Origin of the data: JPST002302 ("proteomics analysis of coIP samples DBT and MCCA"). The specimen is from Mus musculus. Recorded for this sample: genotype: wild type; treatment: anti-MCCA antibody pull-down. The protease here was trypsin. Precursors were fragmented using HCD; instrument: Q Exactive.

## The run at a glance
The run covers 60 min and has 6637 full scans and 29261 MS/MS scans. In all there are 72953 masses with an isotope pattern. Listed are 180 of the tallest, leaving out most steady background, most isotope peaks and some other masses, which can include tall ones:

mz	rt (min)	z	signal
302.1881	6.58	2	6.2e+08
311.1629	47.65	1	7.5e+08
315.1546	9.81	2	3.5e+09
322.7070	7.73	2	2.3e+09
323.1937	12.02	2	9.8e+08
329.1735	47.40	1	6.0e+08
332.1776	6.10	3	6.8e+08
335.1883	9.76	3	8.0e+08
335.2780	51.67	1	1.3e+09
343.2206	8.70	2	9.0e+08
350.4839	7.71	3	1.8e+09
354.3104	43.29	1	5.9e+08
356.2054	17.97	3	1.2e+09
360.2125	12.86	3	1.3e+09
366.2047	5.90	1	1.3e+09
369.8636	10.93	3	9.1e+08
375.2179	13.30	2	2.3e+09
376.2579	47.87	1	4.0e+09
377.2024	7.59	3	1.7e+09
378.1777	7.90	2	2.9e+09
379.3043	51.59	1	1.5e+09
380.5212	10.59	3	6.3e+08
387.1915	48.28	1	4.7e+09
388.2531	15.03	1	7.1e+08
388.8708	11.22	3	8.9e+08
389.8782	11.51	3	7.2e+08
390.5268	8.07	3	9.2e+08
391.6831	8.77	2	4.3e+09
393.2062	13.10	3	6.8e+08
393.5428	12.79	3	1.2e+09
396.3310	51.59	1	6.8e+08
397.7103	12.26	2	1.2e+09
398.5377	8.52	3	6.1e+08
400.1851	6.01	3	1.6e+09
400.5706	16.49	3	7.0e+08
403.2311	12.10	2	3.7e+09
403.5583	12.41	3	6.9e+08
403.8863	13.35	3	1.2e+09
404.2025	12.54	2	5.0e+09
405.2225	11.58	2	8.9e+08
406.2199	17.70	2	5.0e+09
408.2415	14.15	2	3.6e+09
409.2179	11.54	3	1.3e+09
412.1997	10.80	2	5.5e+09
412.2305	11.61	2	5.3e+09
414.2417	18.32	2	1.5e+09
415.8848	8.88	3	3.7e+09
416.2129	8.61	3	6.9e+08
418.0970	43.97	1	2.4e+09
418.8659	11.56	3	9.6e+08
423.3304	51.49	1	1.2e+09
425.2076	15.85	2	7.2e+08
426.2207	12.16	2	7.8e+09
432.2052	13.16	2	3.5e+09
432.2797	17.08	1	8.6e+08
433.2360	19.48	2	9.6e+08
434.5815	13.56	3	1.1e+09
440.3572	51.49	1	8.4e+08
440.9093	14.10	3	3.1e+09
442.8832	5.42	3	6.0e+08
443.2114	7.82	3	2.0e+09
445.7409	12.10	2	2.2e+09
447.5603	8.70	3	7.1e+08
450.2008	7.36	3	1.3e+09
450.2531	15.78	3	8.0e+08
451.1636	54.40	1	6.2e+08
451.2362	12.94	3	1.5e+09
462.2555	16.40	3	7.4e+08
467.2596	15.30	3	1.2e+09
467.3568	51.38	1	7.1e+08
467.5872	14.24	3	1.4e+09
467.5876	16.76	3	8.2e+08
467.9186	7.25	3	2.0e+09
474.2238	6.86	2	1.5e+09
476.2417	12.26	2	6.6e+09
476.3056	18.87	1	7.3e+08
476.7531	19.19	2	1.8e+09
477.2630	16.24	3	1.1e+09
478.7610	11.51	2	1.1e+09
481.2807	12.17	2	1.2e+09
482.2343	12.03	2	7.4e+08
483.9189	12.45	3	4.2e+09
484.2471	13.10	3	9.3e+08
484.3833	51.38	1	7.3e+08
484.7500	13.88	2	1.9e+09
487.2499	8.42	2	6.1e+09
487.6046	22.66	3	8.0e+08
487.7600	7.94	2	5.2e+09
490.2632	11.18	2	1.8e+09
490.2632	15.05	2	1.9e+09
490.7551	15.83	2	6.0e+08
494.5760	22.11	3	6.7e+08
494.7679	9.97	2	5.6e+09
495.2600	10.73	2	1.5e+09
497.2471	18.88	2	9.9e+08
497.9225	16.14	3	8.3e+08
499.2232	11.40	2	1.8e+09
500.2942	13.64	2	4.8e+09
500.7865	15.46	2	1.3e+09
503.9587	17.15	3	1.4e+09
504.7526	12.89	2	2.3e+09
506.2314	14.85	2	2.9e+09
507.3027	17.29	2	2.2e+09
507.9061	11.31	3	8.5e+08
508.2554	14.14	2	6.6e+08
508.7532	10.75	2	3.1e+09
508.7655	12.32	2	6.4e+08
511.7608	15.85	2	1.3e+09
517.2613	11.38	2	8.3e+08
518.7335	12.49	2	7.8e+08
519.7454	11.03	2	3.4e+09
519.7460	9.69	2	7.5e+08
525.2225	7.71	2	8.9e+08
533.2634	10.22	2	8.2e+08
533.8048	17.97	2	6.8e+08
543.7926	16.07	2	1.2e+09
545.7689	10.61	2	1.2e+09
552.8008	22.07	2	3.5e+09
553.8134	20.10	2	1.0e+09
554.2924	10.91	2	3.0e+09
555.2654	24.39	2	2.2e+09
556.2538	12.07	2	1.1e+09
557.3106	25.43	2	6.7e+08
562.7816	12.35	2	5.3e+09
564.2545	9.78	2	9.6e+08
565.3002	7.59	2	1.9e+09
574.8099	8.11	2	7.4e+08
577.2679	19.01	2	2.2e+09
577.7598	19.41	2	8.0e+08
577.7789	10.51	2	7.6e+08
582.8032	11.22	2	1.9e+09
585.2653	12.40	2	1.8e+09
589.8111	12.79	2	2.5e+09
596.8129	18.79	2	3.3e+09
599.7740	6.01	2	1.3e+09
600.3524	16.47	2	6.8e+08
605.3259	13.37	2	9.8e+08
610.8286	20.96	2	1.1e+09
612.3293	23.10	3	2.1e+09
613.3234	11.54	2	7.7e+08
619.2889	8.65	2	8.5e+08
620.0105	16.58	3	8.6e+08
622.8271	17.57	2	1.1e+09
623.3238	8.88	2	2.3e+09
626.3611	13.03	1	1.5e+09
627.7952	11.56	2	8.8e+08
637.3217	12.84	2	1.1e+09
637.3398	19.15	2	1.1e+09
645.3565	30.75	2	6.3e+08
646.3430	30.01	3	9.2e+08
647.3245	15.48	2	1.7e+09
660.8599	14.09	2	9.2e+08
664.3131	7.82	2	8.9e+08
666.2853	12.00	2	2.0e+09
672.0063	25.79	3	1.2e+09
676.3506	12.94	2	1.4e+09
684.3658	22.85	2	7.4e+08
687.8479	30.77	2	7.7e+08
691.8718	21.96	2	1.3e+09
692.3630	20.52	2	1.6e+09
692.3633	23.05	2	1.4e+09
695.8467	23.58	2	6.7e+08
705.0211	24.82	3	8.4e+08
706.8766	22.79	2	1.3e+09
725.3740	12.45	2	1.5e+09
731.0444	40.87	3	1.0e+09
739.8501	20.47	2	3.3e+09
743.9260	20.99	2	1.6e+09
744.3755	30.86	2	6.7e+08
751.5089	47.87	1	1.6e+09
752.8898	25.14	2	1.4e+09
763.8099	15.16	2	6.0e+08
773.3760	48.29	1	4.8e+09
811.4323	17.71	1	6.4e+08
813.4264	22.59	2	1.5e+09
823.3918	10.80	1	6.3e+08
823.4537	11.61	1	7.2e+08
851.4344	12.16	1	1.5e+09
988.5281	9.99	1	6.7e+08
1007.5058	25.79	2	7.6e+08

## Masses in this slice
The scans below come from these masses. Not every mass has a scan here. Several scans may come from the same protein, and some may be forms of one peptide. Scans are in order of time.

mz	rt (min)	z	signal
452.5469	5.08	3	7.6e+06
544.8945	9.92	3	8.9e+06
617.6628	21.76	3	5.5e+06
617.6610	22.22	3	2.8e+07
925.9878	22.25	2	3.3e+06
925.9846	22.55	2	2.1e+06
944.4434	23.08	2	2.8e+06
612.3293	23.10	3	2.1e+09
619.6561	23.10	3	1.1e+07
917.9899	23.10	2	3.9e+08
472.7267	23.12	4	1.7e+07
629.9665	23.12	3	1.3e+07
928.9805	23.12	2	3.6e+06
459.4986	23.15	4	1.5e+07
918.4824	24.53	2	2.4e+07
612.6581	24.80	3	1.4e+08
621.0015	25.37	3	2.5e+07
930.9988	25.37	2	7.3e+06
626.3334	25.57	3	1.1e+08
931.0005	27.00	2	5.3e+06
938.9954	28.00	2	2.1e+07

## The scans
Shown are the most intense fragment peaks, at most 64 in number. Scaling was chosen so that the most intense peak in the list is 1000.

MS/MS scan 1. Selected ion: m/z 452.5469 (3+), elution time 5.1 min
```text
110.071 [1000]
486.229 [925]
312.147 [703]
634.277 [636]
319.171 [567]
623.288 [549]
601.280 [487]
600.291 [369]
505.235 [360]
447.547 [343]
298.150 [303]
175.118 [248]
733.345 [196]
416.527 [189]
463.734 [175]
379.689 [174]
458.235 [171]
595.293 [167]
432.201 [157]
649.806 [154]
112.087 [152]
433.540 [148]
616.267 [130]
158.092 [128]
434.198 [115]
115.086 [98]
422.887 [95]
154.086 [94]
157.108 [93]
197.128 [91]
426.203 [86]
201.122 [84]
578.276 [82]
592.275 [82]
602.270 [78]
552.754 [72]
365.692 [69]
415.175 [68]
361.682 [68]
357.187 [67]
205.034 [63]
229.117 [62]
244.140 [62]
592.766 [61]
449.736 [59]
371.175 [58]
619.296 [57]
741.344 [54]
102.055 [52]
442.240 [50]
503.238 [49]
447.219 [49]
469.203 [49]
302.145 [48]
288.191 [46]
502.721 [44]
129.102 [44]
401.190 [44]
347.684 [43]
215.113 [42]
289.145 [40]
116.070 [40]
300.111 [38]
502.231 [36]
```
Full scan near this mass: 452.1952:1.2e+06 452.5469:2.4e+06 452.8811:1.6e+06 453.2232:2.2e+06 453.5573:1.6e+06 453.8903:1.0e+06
Leading candidate: REAEHVEADSGR
Reliability: high
Fragment matches: y1 (175.118); y3 (319.171); y4 (434.198); y5 (505.235); y6 (634.277); y7 (733.345); b3 (357.187); b4 (486.229); b5 (623.288); b5^2+ (312.147); b6^2+ (361.682); b7^2+ (426.203); y1-H2O (157.108); y1-NH3 (158.092); y2-NH3 (215.113); y3-NH3 (302.145); y6-H2O (616.267); b4-NH3 (469.203); a4 (458.235); a5 (595.293); internal VE-CO (201.122); internal VE (229.117); Imm-E (102.055); Imm-H (110.071); Imm-R-NH3 (112.087)

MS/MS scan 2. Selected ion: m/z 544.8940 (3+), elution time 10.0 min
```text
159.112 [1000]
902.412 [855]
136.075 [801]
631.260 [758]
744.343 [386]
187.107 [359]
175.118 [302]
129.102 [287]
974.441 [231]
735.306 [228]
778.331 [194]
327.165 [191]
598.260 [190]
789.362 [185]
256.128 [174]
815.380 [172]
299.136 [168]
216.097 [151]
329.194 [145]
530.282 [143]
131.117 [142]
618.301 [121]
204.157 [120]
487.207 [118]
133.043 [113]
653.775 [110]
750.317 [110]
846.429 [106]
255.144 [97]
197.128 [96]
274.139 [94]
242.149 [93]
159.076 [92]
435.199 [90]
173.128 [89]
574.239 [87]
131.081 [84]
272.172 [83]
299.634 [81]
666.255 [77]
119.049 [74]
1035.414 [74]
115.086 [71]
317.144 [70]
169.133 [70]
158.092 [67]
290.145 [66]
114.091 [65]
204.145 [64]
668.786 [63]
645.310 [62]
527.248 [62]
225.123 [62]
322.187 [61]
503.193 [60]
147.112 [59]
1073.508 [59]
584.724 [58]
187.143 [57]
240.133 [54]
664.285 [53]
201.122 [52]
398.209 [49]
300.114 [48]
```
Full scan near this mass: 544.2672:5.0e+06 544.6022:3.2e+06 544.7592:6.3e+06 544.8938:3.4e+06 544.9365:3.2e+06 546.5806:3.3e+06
Leading candidate: YYRDPC[+57.0215]C[+57.0215]C[+57.0215]RPVS
Reliability: high
Fragment matches: y5 (618.301); y6 (778.331); y8 (1035.414); y10^2+ (653.775); y11^2+ (735.306); b4 (598.260); b4^2+ (299.634); b9^2+ (666.255); y2-H2O (187.107); a2 (299.136); internal YRD (435.199); Imm-C(cam) (133.043); Imm-Y (136.075)

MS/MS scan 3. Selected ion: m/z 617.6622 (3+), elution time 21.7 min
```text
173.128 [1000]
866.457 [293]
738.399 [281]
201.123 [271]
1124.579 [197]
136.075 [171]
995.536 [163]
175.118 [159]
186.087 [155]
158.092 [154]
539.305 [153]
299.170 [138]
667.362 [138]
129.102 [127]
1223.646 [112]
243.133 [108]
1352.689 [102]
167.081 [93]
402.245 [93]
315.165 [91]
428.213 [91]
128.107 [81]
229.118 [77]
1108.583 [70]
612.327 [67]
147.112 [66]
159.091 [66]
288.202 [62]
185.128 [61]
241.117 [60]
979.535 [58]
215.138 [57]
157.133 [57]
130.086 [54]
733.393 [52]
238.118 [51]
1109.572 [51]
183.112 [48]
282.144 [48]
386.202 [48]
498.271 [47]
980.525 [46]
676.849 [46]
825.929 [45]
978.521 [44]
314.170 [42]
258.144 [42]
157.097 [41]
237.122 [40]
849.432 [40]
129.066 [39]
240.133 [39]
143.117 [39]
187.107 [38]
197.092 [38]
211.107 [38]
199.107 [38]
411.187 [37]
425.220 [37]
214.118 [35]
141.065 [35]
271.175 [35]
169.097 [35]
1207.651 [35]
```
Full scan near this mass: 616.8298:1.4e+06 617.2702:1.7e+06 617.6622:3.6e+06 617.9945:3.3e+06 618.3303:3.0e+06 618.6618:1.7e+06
Leading candidate: not identified

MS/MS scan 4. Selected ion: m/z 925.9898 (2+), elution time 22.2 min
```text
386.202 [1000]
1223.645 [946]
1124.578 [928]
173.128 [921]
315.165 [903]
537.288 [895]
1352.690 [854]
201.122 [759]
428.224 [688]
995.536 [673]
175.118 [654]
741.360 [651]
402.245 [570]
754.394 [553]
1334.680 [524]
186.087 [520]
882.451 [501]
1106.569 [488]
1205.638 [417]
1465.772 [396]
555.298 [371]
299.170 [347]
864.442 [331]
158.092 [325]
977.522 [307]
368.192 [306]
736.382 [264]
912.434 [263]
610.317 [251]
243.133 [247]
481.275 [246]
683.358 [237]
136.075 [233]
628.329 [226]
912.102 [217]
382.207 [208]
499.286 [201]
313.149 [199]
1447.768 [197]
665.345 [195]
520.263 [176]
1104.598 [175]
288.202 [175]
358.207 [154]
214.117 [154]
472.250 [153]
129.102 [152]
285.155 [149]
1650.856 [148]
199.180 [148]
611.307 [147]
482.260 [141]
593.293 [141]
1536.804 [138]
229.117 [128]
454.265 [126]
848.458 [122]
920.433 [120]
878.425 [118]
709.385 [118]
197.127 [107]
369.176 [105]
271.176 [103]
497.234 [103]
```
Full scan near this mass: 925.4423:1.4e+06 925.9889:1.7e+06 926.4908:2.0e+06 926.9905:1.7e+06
Leading candidate: TVNALEVELQAQH[+15.9949]NLR
Reliability: fairly high
Fragment matches: y1 (175.118); y2 (288.202); y3 (402.245); y4 (555.298); y5 (683.358); y6 (754.394); y7 (882.451); y8 (995.536); y9 (1124.578); y10 (1223.645); y11 (1352.690); y12 (1465.772); y13 (1536.804); y14 (1650.856); b2 (201.122); b3 (315.165); b4 (386.202); b5 (499.286); b6 (628.329); y1-NH3 (158.092); y2-NH3 (271.176); y4-H2O (537.288); y9-H2O (1106.569); y10-H2O (1205.638); y11-H2O (1334.680); y12-H2O (1447.768); b4-H2O (368.192); b4-NH3 (369.176); b5-H2O (481.275); b5-NH3 (482.260); b6-H2O (610.317); b6-NH3 (611.307); b7-H2O (709.385); a2 (173.128); a4 (358.207); internal NA (186.087); internal VN (214.117); internal EV (229.117); internal LE (243.133); internal VNA (285.155); internal NAL (299.170)

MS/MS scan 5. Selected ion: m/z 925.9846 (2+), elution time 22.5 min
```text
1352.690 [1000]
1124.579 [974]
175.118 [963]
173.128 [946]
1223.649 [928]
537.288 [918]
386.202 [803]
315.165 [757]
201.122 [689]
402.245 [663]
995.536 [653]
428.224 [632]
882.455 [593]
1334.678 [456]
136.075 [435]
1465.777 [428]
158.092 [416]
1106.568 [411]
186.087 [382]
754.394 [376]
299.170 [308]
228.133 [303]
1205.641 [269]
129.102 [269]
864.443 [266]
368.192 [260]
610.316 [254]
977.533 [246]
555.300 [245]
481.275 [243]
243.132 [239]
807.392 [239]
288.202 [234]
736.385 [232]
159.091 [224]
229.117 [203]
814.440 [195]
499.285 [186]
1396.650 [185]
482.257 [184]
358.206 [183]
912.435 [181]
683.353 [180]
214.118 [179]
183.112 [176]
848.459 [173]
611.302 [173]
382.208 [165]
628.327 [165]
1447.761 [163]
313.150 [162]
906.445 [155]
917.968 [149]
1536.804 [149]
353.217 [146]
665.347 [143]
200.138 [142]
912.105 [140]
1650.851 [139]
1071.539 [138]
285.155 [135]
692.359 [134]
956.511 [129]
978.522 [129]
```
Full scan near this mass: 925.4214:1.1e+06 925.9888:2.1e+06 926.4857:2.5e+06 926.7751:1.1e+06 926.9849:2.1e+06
Same precursor as scan 4 and at about the same time. The peaks in common include that scan's y7, y8, y9, y10, y11, y12, y13 and y14.
Leading candidate: TVNALEVELQAQH[+15.9949]NLR
Reliability: fairly high
Fragment matches: y1 (175.118); y2 (288.202); y3 (402.245); y4 (555.300); y5 (683.353); y6 (754.394); y7 (882.455); y8 (995.536); y9 (1124.579); y10 (1223.649); y11 (1352.690); y12 (1465.777); y13 (1536.804); y14 (1650.851); b2 (201.122); b3 (315.165); b4 (386.202); b5 (499.285); b6 (628.327); y1-NH3 (158.092); y4-H2O (537.288); y9-H2O (1106.568); y10-H2O (1205.641); y11-H2O (1334.678); y12-H2O (1447.761); b2-H2O (183.112); b4-H2O (368.192); b5-H2O (481.275); b5-NH3 (482.257); b6-H2O (610.316); b6-NH3 (611.302); a2 (173.128); a4 (358.206); internal NA (186.087); internal NL-CO (200.138); internal VN (214.118); internal NL (228.133); internal EV (229.117); internal LE (243.132); internal VNA (285.155); internal NAL (299.170)

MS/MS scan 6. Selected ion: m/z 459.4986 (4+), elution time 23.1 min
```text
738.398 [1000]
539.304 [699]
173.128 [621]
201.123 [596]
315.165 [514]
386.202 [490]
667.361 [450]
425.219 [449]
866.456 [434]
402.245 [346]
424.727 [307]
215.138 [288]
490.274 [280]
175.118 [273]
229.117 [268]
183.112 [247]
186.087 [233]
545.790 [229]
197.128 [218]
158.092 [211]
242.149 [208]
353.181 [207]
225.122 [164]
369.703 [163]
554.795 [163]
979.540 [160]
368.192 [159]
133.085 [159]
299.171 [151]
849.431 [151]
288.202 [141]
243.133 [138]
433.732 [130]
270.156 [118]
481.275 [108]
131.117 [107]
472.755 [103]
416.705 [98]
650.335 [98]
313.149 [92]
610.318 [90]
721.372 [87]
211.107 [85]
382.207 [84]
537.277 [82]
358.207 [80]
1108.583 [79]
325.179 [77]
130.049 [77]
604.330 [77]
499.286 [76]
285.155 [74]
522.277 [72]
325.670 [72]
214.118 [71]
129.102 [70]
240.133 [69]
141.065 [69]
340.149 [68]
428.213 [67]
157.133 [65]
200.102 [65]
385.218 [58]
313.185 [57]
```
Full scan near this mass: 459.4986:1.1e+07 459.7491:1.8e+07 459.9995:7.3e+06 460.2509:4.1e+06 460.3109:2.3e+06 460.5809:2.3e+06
Against scan 5, this peptide measures about 15.99 Da lighter. Recurring here: scan 5's b2, b3, b4, b5, y1, y2 and y3. Moved by the same mass: that scan's y4 to 539.304, y5 to 667.361, y6 to 738.398, y7 to 866.456, y8 to 979.540.
Leading candidate: TVNALEVELQAQHNLR
Reliability: high
Fragment matches: y1 (175.118); y2 (288.202); y3 (402.245); y4 (539.304); y4^2+ (270.156); y5 (667.361); y6 (738.398); y6^2+ (369.703); y7 (866.456); y7^2+ (433.732); y8 (979.540); y8^2+ (490.274); y9 (1108.583); y9^2+ (554.795); y10^2+ (604.330); b2 (201.123); b3 (315.165); b4 (386.202); b5 (499.286); y1-NH3 (158.092); y3-NH3 (385.218); y4-NH3 (522.277); y5-NH3 (650.335); y5-NH3^2+ (325.670); y6-NH3 (721.372); y7-NH3 (849.431); y7-NH3^2+ (425.219); y9-H2O^2+ (545.790); b2-H2O (183.112); b4-H2O (368.192); b5-H2O (481.275); b6-H2O (610.318); a2 (173.128); a4 (358.207); internal NA (186.087); internal QA (200.102); internal EV-H2O (211.107); internal VN (214.118); internal LE-CO (215.138); internal LE-H2O (225.122); internal EV (229.117); internal LQ (242.149); internal LE (243.133); internal VNA (285.155); internal NAL (299.171); internal LQA (313.185); internal NALE (428.213)

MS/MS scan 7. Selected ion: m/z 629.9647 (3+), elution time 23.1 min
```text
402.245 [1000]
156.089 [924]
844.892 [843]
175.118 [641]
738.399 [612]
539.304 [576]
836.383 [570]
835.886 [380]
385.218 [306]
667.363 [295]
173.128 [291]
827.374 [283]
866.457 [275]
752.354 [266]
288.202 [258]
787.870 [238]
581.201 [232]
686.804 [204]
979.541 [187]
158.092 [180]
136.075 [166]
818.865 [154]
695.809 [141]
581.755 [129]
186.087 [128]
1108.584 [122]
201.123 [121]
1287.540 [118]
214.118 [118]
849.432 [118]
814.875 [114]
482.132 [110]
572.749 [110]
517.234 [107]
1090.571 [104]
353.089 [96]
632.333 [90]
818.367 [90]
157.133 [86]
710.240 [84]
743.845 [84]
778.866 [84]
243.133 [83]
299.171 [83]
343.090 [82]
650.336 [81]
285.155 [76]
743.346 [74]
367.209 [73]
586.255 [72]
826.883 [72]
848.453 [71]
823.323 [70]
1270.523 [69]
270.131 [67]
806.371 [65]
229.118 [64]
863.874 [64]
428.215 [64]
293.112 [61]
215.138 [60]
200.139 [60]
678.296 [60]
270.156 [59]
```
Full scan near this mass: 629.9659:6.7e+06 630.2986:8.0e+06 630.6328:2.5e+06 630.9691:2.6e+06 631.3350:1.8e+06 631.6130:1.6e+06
Relative to scan 6, this peptide measures about 52.91 Da heavier. Recurring here: scan 6's y3, y4, y4^2+, y5, y6, y7, y8 and y9.
Leading candidate: TVNALEVELQAQHNLR with an iron(III) ion in place of three protons (+52.911 Da) (unlocalised)
Reliability: fairly high
Fragment matches: y1 (175.118); y2 (288.202); y3 (402.245); y4 (539.304); y4^2+ (270.156); y5 (667.363); y6 (738.399); y7 (866.457); y8 (979.541); y9 (1108.584); b2 (201.123); y1-NH3 (158.092); y3-NH3 (385.218); y5-NH3 (650.336); y7-NH3 (849.432); y9-H2O (1090.571); a2 (173.128); internal NA (186.087); internal VN (214.118); internal EL-CO (215.138); internal VE (229.118); internal EL (243.133); internal VNA (285.155); internal NAL (299.171)

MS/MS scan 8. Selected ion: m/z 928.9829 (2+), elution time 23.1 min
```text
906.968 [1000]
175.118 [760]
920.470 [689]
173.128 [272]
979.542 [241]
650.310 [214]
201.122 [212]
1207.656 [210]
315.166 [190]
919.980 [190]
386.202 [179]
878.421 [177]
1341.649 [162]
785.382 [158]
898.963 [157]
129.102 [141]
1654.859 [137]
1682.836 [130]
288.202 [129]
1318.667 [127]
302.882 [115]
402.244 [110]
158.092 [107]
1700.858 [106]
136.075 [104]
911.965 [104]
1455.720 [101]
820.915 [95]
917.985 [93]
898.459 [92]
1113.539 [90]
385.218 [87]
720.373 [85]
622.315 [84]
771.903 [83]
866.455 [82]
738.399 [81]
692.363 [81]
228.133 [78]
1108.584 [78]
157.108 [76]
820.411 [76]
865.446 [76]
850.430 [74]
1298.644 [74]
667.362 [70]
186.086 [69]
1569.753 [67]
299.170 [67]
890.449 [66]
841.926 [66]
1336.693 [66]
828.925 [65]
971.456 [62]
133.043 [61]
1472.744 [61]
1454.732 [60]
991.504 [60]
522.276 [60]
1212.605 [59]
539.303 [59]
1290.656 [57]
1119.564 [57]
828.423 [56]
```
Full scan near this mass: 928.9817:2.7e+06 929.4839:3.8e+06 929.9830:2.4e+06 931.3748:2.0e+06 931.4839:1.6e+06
Relative to scan 6, this peptide measures about 21.99 Da heavier. Recurring here: scan 6's y2, y3, y4, y5, y6, y7, y8 and y9.
Leading candidate: TVNALEVELQAQHNLR + a sodium ion in place of a proton (+21.982 Da) (site open)
Reliability: fairly high
Fragment matches: y1 (175.118); y2 (288.202); y3 (402.244); y4 (539.303); y5 (667.362); y6 (738.399); y7 (866.455); y8 (979.542); y9 (1108.584); y10 (1207.656); y13^2+ (771.903); y14^2+ (828.925); b2 (201.122); b3 (315.166); b4 (386.202); b6 (650.310); b8 (878.421); b9 (991.504); b10 (1119.564); b12 (1318.667); b13 (1455.720); b14 (1569.753); b14^2+ (785.382); b15 (1682.836); b15^2+ (841.926); y1-H2O (157.108); y1-NH3 (158.092); y3-NH3 (385.218); y4-NH3 (522.276); y11-NH3 (1341.649); y12-NH3 (1454.732); y14-NH3^2+ (820.411); a2 (173.128); a6 (622.315); a8 (850.430); a12 (1290.656); a15 (1654.859); p-H2O^2+ (919.980); p-NH3^2+ (920.470); internal NA (186.086); internal NL (228.133); internal NAL (299.170); y14-NH3^2+ isotope (820.915)

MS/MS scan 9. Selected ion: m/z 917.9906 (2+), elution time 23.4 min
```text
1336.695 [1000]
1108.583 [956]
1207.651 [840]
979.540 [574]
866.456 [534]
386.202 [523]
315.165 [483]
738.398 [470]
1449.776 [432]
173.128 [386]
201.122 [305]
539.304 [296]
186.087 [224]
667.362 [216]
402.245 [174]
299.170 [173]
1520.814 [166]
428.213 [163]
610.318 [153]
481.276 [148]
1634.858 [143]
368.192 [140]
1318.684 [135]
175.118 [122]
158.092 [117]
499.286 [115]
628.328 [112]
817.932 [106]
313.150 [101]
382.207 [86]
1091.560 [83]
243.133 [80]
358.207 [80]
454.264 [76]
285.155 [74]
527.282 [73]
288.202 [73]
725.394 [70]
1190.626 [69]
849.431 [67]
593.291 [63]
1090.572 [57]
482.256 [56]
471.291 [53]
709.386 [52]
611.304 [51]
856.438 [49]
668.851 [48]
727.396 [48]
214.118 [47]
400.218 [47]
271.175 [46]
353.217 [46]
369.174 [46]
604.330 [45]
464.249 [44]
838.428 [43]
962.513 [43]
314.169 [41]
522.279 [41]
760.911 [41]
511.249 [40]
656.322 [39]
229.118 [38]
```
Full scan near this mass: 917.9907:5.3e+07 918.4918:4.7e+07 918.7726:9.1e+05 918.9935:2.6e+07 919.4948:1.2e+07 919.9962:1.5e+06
The same neutral mass as scan 6, in a different charge state and at about the same time. The peaks in common include scan 6's y3, y4, y5, y6, y7, y8, y9 and y10^2+.
Leading candidate: TVNALEVELQAQHNLR
Reliability: high
Fragment matches: y1 (175.118); y2 (288.202); y3 (402.245); y4 (539.304); y5 (667.362); y6 (738.398); y7 (866.456); y8 (979.540); y9 (1108.583); y10 (1207.651); y10^2+ (604.330); y11 (1336.695); y11^2+ (668.851); y12 (1449.776); y12^2+ (725.394); y13 (1520.814); y13^2+ (760.911); y14 (1634.858); y14^2+ (817.932); b2 (201.122); b3 (315.165); b4 (386.202); b5 (499.286); b6 (628.328); b7 (727.396); b8 (856.438); y1-NH3 (158.092); y2-NH3 (271.175); y4-NH3 (522.279); y7-NH3 (849.431); y8-NH3 (962.513); y9-H2O (1090.572); y9-NH3 (1091.560); y10-NH3 (1190.626); y11-H2O (1318.684); b4-H2O (368.192); b4-NH3 (369.174); b5-H2O (481.276); b5-NH3 (482.256); b6-H2O (610.318); b6-NH3 (611.304); b7-H2O (709.386); b8-H2O (838.428); a2 (173.128); a4 (358.207); a5 (471.291); internal NA (186.087); internal VN (214.118); internal EV (229.118); internal LE (243.133); internal VNA (285.155); internal NAL (299.170); internal ALE (314.169); internal NALE (428.213)

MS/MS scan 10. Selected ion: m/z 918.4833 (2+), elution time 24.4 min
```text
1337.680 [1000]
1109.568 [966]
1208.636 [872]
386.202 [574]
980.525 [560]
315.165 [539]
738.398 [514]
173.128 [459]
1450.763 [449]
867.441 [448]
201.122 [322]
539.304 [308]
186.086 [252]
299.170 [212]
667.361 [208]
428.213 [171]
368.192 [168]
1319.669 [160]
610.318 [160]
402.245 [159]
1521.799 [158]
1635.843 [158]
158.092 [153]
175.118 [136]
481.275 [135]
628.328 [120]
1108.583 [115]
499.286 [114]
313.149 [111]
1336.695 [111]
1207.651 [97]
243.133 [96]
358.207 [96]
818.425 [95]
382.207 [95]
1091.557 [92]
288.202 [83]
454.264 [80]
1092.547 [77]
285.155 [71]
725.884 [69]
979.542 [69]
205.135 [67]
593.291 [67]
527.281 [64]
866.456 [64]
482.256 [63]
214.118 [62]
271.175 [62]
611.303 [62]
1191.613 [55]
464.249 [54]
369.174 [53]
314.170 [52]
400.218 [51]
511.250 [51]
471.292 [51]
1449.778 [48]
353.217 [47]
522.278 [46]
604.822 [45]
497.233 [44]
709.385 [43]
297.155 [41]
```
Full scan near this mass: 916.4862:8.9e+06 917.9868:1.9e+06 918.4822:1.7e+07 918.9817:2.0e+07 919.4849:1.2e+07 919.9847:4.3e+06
Against scan 9, the neutral mass is about 0.99 Da heavier. Shared peaks include scan 9's b5, b6, y1, y2, y3, y4, y5 and y6. Moved by the same mass, divided by the ion's charge: that scan's y7 to 867.441, y8 to 980.525, y9 to 1109.568, y10 to 1208.636, y10^2+ to 604.822.
Leading candidate: TVNALEVELQ[+0.9840]AQHNLR
Reliability: high
Fragment matches: y1 (175.118); y2 (288.202); y3 (402.245); y4 (539.304); y5 (667.361); y6 (738.398); y7 (867.441); y8 (980.525); y9 (1109.568); y10 (1208.636); y10^2+ (604.822); y11 (1337.680); y12 (1450.763); y12^2+ (725.884); y13 (1521.799); y14 (1635.843); y14^2+ (818.425); b2 (201.122); b3 (315.165); b4 (386.202); b5 (499.286); b6 (628.328); y1-NH3 (158.092); y2-NH3 (271.175); y4-NH3 (522.278); y9-H2O (1091.557); y9-NH3 (1092.547); y10-NH3 (1191.613); y11-H2O (1319.669); b3-H2O (297.155); b4-H2O (368.192); b4-NH3 (369.174); b5-H2O (481.275); b5-NH3 (482.256); b6-H2O (610.318); b6-NH3 (611.303); b7-H2O (709.385); a2 (173.128); a4 (358.207); a5 (471.292); internal NA (186.086); internal VN (214.118); internal LE (243.133); internal VNA (285.155); internal NAL (299.170); internal ALE (314.170); internal NALE (428.213)

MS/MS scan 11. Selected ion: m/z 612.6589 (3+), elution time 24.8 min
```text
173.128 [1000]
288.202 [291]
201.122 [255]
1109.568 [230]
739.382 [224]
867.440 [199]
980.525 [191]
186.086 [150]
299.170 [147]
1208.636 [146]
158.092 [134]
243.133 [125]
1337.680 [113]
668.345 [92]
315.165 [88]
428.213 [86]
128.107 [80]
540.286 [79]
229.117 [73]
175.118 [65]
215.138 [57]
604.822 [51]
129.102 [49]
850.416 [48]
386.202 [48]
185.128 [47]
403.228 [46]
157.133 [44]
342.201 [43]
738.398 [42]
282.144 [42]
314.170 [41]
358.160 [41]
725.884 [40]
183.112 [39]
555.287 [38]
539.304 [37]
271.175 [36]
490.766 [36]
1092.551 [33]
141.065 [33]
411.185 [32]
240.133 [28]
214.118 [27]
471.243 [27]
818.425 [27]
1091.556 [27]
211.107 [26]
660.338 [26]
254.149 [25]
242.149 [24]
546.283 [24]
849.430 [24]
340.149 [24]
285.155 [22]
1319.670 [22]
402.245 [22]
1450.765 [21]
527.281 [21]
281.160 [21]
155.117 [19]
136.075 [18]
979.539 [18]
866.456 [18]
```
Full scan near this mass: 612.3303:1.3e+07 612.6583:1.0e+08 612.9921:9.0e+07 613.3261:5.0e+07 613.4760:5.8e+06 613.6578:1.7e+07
Same neutral mass as scan 10, at another charge and at about the same time. A modification may sit on another residue here, which would move the fragments between the two sites. The peaks in common include that scan's y8, y9, y10, y10^2+, y11, y12, y12^2+ and y14^2+.
Leading candidate: TVNALEVELQAQHN[+0.9840]LR
Reliability: fairly high
Fragment matches: y1 (175.118); y2 (288.202); y3 (403.228); y4 (540.286); y5 (668.345); y6 (739.382); y7 (867.440); y8 (980.525); y8^2+ (490.766); y9 (1109.568); y9^2+ (555.287); y10 (1208.636); y10^2+ (604.822); y11 (1337.680); y12 (1450.765); y12^2+ (725.884); y14^2+ (818.425); b2 (201.122); b3 (315.165); b4 (386.202); y1-NH3 (158.092); y2-NH3 (271.175); y7-NH3 (850.416); y9-H2O (1091.556); y9-H2O^2+ (546.283); y11-H2O (1319.670); y11-H2O^2+ (660.338); b2-H2O (183.112); a2 (173.128); internal AL-CO (157.133); internal AL (185.128); internal NA (186.086); internal EV-H2O (211.107); internal VN (214.118); internal LE-CO (215.138); internal EV (229.117); internal LQ (242.149); internal LE (243.133); internal VNA (285.155); internal NAL (299.170); internal ALE (314.170); internal EVE-H2O (340.149); internal LEV (342.201); internal EVE (358.160); internal NALE (428.213); internal LEVE (471.243); y9-H2O isotope (1092.551)

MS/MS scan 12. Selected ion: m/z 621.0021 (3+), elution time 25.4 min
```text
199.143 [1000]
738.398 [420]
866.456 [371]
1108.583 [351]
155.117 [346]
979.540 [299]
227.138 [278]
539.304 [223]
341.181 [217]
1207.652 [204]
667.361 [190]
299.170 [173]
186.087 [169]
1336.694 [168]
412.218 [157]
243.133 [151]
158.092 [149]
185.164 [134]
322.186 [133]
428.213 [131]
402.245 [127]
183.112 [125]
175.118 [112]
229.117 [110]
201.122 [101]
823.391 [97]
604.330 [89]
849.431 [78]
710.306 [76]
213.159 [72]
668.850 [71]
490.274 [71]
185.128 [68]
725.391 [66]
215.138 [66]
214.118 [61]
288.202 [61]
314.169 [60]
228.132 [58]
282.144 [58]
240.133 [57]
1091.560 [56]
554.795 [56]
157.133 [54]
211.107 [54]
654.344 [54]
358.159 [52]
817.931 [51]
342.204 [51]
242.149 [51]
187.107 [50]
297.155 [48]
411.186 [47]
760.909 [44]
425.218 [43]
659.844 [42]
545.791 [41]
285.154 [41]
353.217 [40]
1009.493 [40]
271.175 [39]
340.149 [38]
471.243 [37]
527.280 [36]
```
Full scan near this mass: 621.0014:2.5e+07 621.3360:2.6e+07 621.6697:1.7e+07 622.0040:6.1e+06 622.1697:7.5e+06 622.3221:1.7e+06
Against scan 9, this peptide measures about 26.02 Da heavier. Shared peaks include scan 9's y9, y10, y10^2+, y11, y11^2+, y12^2+, y13^2+ and y14^2+. Shifted by that mass: scan 9's b2 to 227.138, b3 to 341.181, b4 to 412.218, b6 to 654.344.
Leading candidate: [+26.0157]-TVNALEVELQAQHNLR
Reliability: fairly high
Fragment matches: y1 (175.118); y2 (288.202); y3 (402.245); y4 (539.304); y5 (667.361); y6 (738.398); y7 (866.456); y8 (979.540); y8^2+ (490.274); y9 (1108.583); y9^2+ (554.795); y10 (1207.652); y10^2+ (604.330); y11 (1336.694); y11^2+ (668.850); y12^2+ (725.391); y13^2+ (760.909); y14^2+ (817.931); b2 (227.138); b3 (341.181); b4 (412.218); b6 (654.344); y1-NH3 (158.092); y2-NH3 (271.175); y7-NH3 (849.431); y7-NH3^2+ (425.218); y9-NH3 (1091.560); y9-H2O^2+ (545.791); y11-H2O^2+ (659.844); a2 (199.143); internal AL-CO (157.133); internal AL (185.128); internal NA (186.087); internal EV-CO (201.122); internal EV-H2O (211.107); internal VN (214.118); internal LE-CO (215.138); internal NL (228.132); internal EV (229.117); internal LQ (242.149); internal LE (243.133); internal VNA (285.154); internal NAL (299.170); internal ALE (314.169); internal EVE-H2O (340.149); internal LEV (342.204); internal EVE (358.159); internal NALE (428.213); internal LEVE (471.243)

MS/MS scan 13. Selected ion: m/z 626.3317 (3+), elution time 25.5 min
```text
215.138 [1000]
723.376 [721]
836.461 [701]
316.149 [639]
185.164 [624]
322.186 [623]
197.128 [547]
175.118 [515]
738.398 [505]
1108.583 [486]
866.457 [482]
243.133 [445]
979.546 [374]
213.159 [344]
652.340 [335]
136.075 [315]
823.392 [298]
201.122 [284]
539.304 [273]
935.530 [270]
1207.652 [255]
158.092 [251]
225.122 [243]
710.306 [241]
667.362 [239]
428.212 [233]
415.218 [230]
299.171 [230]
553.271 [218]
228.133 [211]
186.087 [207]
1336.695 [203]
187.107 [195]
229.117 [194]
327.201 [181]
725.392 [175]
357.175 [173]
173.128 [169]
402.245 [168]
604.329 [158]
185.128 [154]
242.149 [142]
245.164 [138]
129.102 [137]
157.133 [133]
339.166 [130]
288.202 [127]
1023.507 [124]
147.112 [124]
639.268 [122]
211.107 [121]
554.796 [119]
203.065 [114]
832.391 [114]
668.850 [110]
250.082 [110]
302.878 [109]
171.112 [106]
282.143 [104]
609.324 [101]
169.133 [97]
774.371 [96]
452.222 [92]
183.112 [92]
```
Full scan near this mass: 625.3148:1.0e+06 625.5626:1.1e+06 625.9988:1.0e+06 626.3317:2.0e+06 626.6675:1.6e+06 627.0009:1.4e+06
Against scan 9, the neutral mass is about 42.01 Da heavier. The peaks in common include scan 9's y7, y8, y9, y10, y10^2+, y11, y11^2+ and y12^2+. Shifted by that mass: scan 9's b2 to 243.133, b3 to 357.175, b4 to 428.212.
Leading candidate: [+42.0106]-TVNALEVELQAQHNLR
Reliability: medium
Fragment matches: y1 (175.118); y2 (288.202); y3 (402.245); y4 (539.304); y5 (667.362); y6 (738.398); y7 (866.457); y8 (979.546); y9 (1108.583); y9^2+ (554.796); y10 (1207.652); y10^2+ (604.329); y11 (1336.695); y11^2+ (668.850); y12^2+ (725.392); b2 (243.133); b3 (357.175); b4 (428.212); y1-NH3 (158.092); b2-H2O (225.122); b3-H2O (339.166); a2 (215.138); internal AL-CO (157.133); internal AL (185.128); internal NA (186.087); internal EV-CO (201.122); internal EV-H2O (211.107); internal NL (228.133); internal EV (229.117); internal LQ (242.149); internal NAL (299.171)

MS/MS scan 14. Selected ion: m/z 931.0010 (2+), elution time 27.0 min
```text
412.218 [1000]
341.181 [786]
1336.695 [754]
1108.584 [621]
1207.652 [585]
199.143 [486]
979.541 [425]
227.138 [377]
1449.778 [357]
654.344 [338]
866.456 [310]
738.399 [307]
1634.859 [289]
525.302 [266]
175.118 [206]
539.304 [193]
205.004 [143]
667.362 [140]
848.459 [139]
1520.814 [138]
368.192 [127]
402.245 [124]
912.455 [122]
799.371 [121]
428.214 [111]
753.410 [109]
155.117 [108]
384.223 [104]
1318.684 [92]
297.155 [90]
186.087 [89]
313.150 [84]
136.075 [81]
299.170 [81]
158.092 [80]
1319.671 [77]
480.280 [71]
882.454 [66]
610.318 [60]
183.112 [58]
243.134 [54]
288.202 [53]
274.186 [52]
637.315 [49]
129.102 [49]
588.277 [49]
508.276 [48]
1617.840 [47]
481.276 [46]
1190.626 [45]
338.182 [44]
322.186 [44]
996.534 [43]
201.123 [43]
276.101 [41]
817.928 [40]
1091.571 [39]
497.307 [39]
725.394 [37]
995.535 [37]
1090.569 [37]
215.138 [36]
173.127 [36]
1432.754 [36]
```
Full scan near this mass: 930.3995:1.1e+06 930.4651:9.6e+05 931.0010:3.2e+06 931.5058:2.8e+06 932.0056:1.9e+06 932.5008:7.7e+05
The same neutral mass as scan 12, at another charge, but 2 min later. The peaks in common include that scan's y6, y7, y8, y9, y10, y11, y12^2+ and y14^2+.
Leading candidate: [+26.0157]-TVNALEVELQAQHNLR
Reliability: medium
Fragment matches: y1 (175.118); y2 (288.202); y3 (402.245); y4 (539.304); y5 (667.362); y6 (738.399); y7 (866.456); y8 (979.541); y9 (1108.584); y10 (1207.652); y11 (1336.695); y12 (1449.778); y12^2+ (725.394); y13 (1520.814); y14 (1634.859); y14^2+ (817.928); b2 (227.138); b3 (341.181); b4 (412.218); b5 (525.302); b6 (654.344); b7 (753.410); b8 (882.454); b9 (995.535); y1-NH3 (158.092); y9-H2O (1090.569); y10-NH3 (1190.626); y11-H2O (1318.684); y11-NH3 (1319.671); y12-NH3 (1432.754); y14-NH3 (1617.840); b5-NH3 (508.276); b6-NH3 (637.315); a2 (199.143); a4 (384.223); a5 (497.307); internal NA (186.087); internal LE-CO (215.138); internal LE (243.134); internal NAL (299.170); internal NALE (428.214); b9 isotope (996.534); y9-H2O isotope (1091.571)

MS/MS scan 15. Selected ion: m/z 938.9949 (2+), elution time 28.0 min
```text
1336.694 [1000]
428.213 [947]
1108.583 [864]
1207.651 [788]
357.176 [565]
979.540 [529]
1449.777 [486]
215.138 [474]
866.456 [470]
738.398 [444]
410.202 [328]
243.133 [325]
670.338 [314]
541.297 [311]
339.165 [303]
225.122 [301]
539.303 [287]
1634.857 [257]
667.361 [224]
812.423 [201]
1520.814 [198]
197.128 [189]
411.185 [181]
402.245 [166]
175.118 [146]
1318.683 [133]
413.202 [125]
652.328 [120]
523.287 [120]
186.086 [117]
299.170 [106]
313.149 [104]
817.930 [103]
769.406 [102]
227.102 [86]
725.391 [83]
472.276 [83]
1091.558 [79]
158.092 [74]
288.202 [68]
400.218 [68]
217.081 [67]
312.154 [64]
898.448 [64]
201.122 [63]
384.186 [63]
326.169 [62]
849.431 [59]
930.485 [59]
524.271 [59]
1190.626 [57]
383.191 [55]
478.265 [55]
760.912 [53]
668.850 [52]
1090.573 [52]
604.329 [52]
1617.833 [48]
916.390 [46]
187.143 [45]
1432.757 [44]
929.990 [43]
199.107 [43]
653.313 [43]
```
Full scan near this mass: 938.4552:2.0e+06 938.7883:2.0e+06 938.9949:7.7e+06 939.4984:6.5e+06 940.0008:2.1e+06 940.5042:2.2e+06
Leading candidate: [+42.0106]-TVNALEVELQAQHNLR
Reliability: very low
Fragment matches: y1 (175.118); y2 (288.202); y3 (402.245); y4 (539.303); y5 (667.361); y6 (738.398); y7 (866.456); y8 (979.540); y9 (1108.583); y10 (1207.651); y10^2+ (604.329); y11 (1336.694); y11^2+ (668.850); y12 (1449.777); y12^2+ (725.391); y13 (1520.814); y13^2+ (760.912); y14 (1634.857); y14^2+ (817.930); b2 (243.133); b3 (357.176); b4 (428.213); b5 (541.297); b6 (670.338); b7 (769.406); b8 (898.448); y1-NH3 (158.092); y7-NH3 (849.431); y9-H2O (1090.573); y9-NH3 (1091.558); y10-NH3 (1190.626); y11-H2O (1318.683); y12-NH3 (1432.757); y14-NH3 (1617.833); b2-H2O (225.122); b3-H2O (339.165); b4-H2O (410.202); b4-NH3 (411.185); b5-H2O (523.287); b5-NH3 (524.271); b6-H2O (652.328); b6-NH3 (653.313); a2 (215.138); a4 (400.218); p-H2O^2+ (929.990); p-NH3^2+ (930.485); internal NA (186.086); internal NAL (299.170)

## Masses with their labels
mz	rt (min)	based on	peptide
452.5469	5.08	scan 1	REAEHVEADSGR
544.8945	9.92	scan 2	YYRDPC[+57.0215]C[+57.0215]C[+57.0215]RPVS
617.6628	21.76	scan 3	unknown
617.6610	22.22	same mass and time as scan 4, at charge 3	TVNALEVELQAQH[+15.9949]NLR
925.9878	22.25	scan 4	TVNALEVELQAQH[+15.9949]NLR
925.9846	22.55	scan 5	TVNALEVELQAQH[+15.9949]NLR
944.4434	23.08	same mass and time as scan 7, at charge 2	TVNALEVELQAQHNLR + an iron(III) ion in place of three protons (+52.911 Da) (site open)
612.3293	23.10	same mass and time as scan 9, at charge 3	TVNALEVELQAQHNLR
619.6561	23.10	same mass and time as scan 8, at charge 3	TVNALEVELQAQHNLR with a sodium ion in place of a proton (+21.982 Da); the site is not settled
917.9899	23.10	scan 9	TVNALEVELQAQHNLR
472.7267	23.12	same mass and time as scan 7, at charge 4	TVNALEVELQAQHNLR, carrying an iron(III) ion in place of three protons (+52.911 Da) at an undetermined site
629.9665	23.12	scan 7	TVNALEVELQAQHNLR with an iron(III) ion in place of three protons (+52.911 Da); the site is not settled
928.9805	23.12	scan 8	TVNALEVELQAQHNLR plus a sodium ion in place of a proton (+21.982 Da), site not determined
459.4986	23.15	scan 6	TVNALEVELQAQHNLR
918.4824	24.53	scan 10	TVNALEVELQ[+0.9840]AQHNLR
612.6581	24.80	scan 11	TVNALEVELQAQHN[+0.9840]LR
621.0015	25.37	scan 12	[+26.0157]-TVNALEVELQAQHNLR
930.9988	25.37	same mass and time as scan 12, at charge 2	[+26.0157]-TVNALEVELQAQHNLR
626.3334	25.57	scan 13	[+42.0106]-TVNALEVELQAQHNLR (uncertain)
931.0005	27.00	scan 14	[+26.0157]-TVNALEVELQAQHNLR (uncertain)
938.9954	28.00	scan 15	[+42.0106]-TVNALEVELQAQHNLR (only a guess)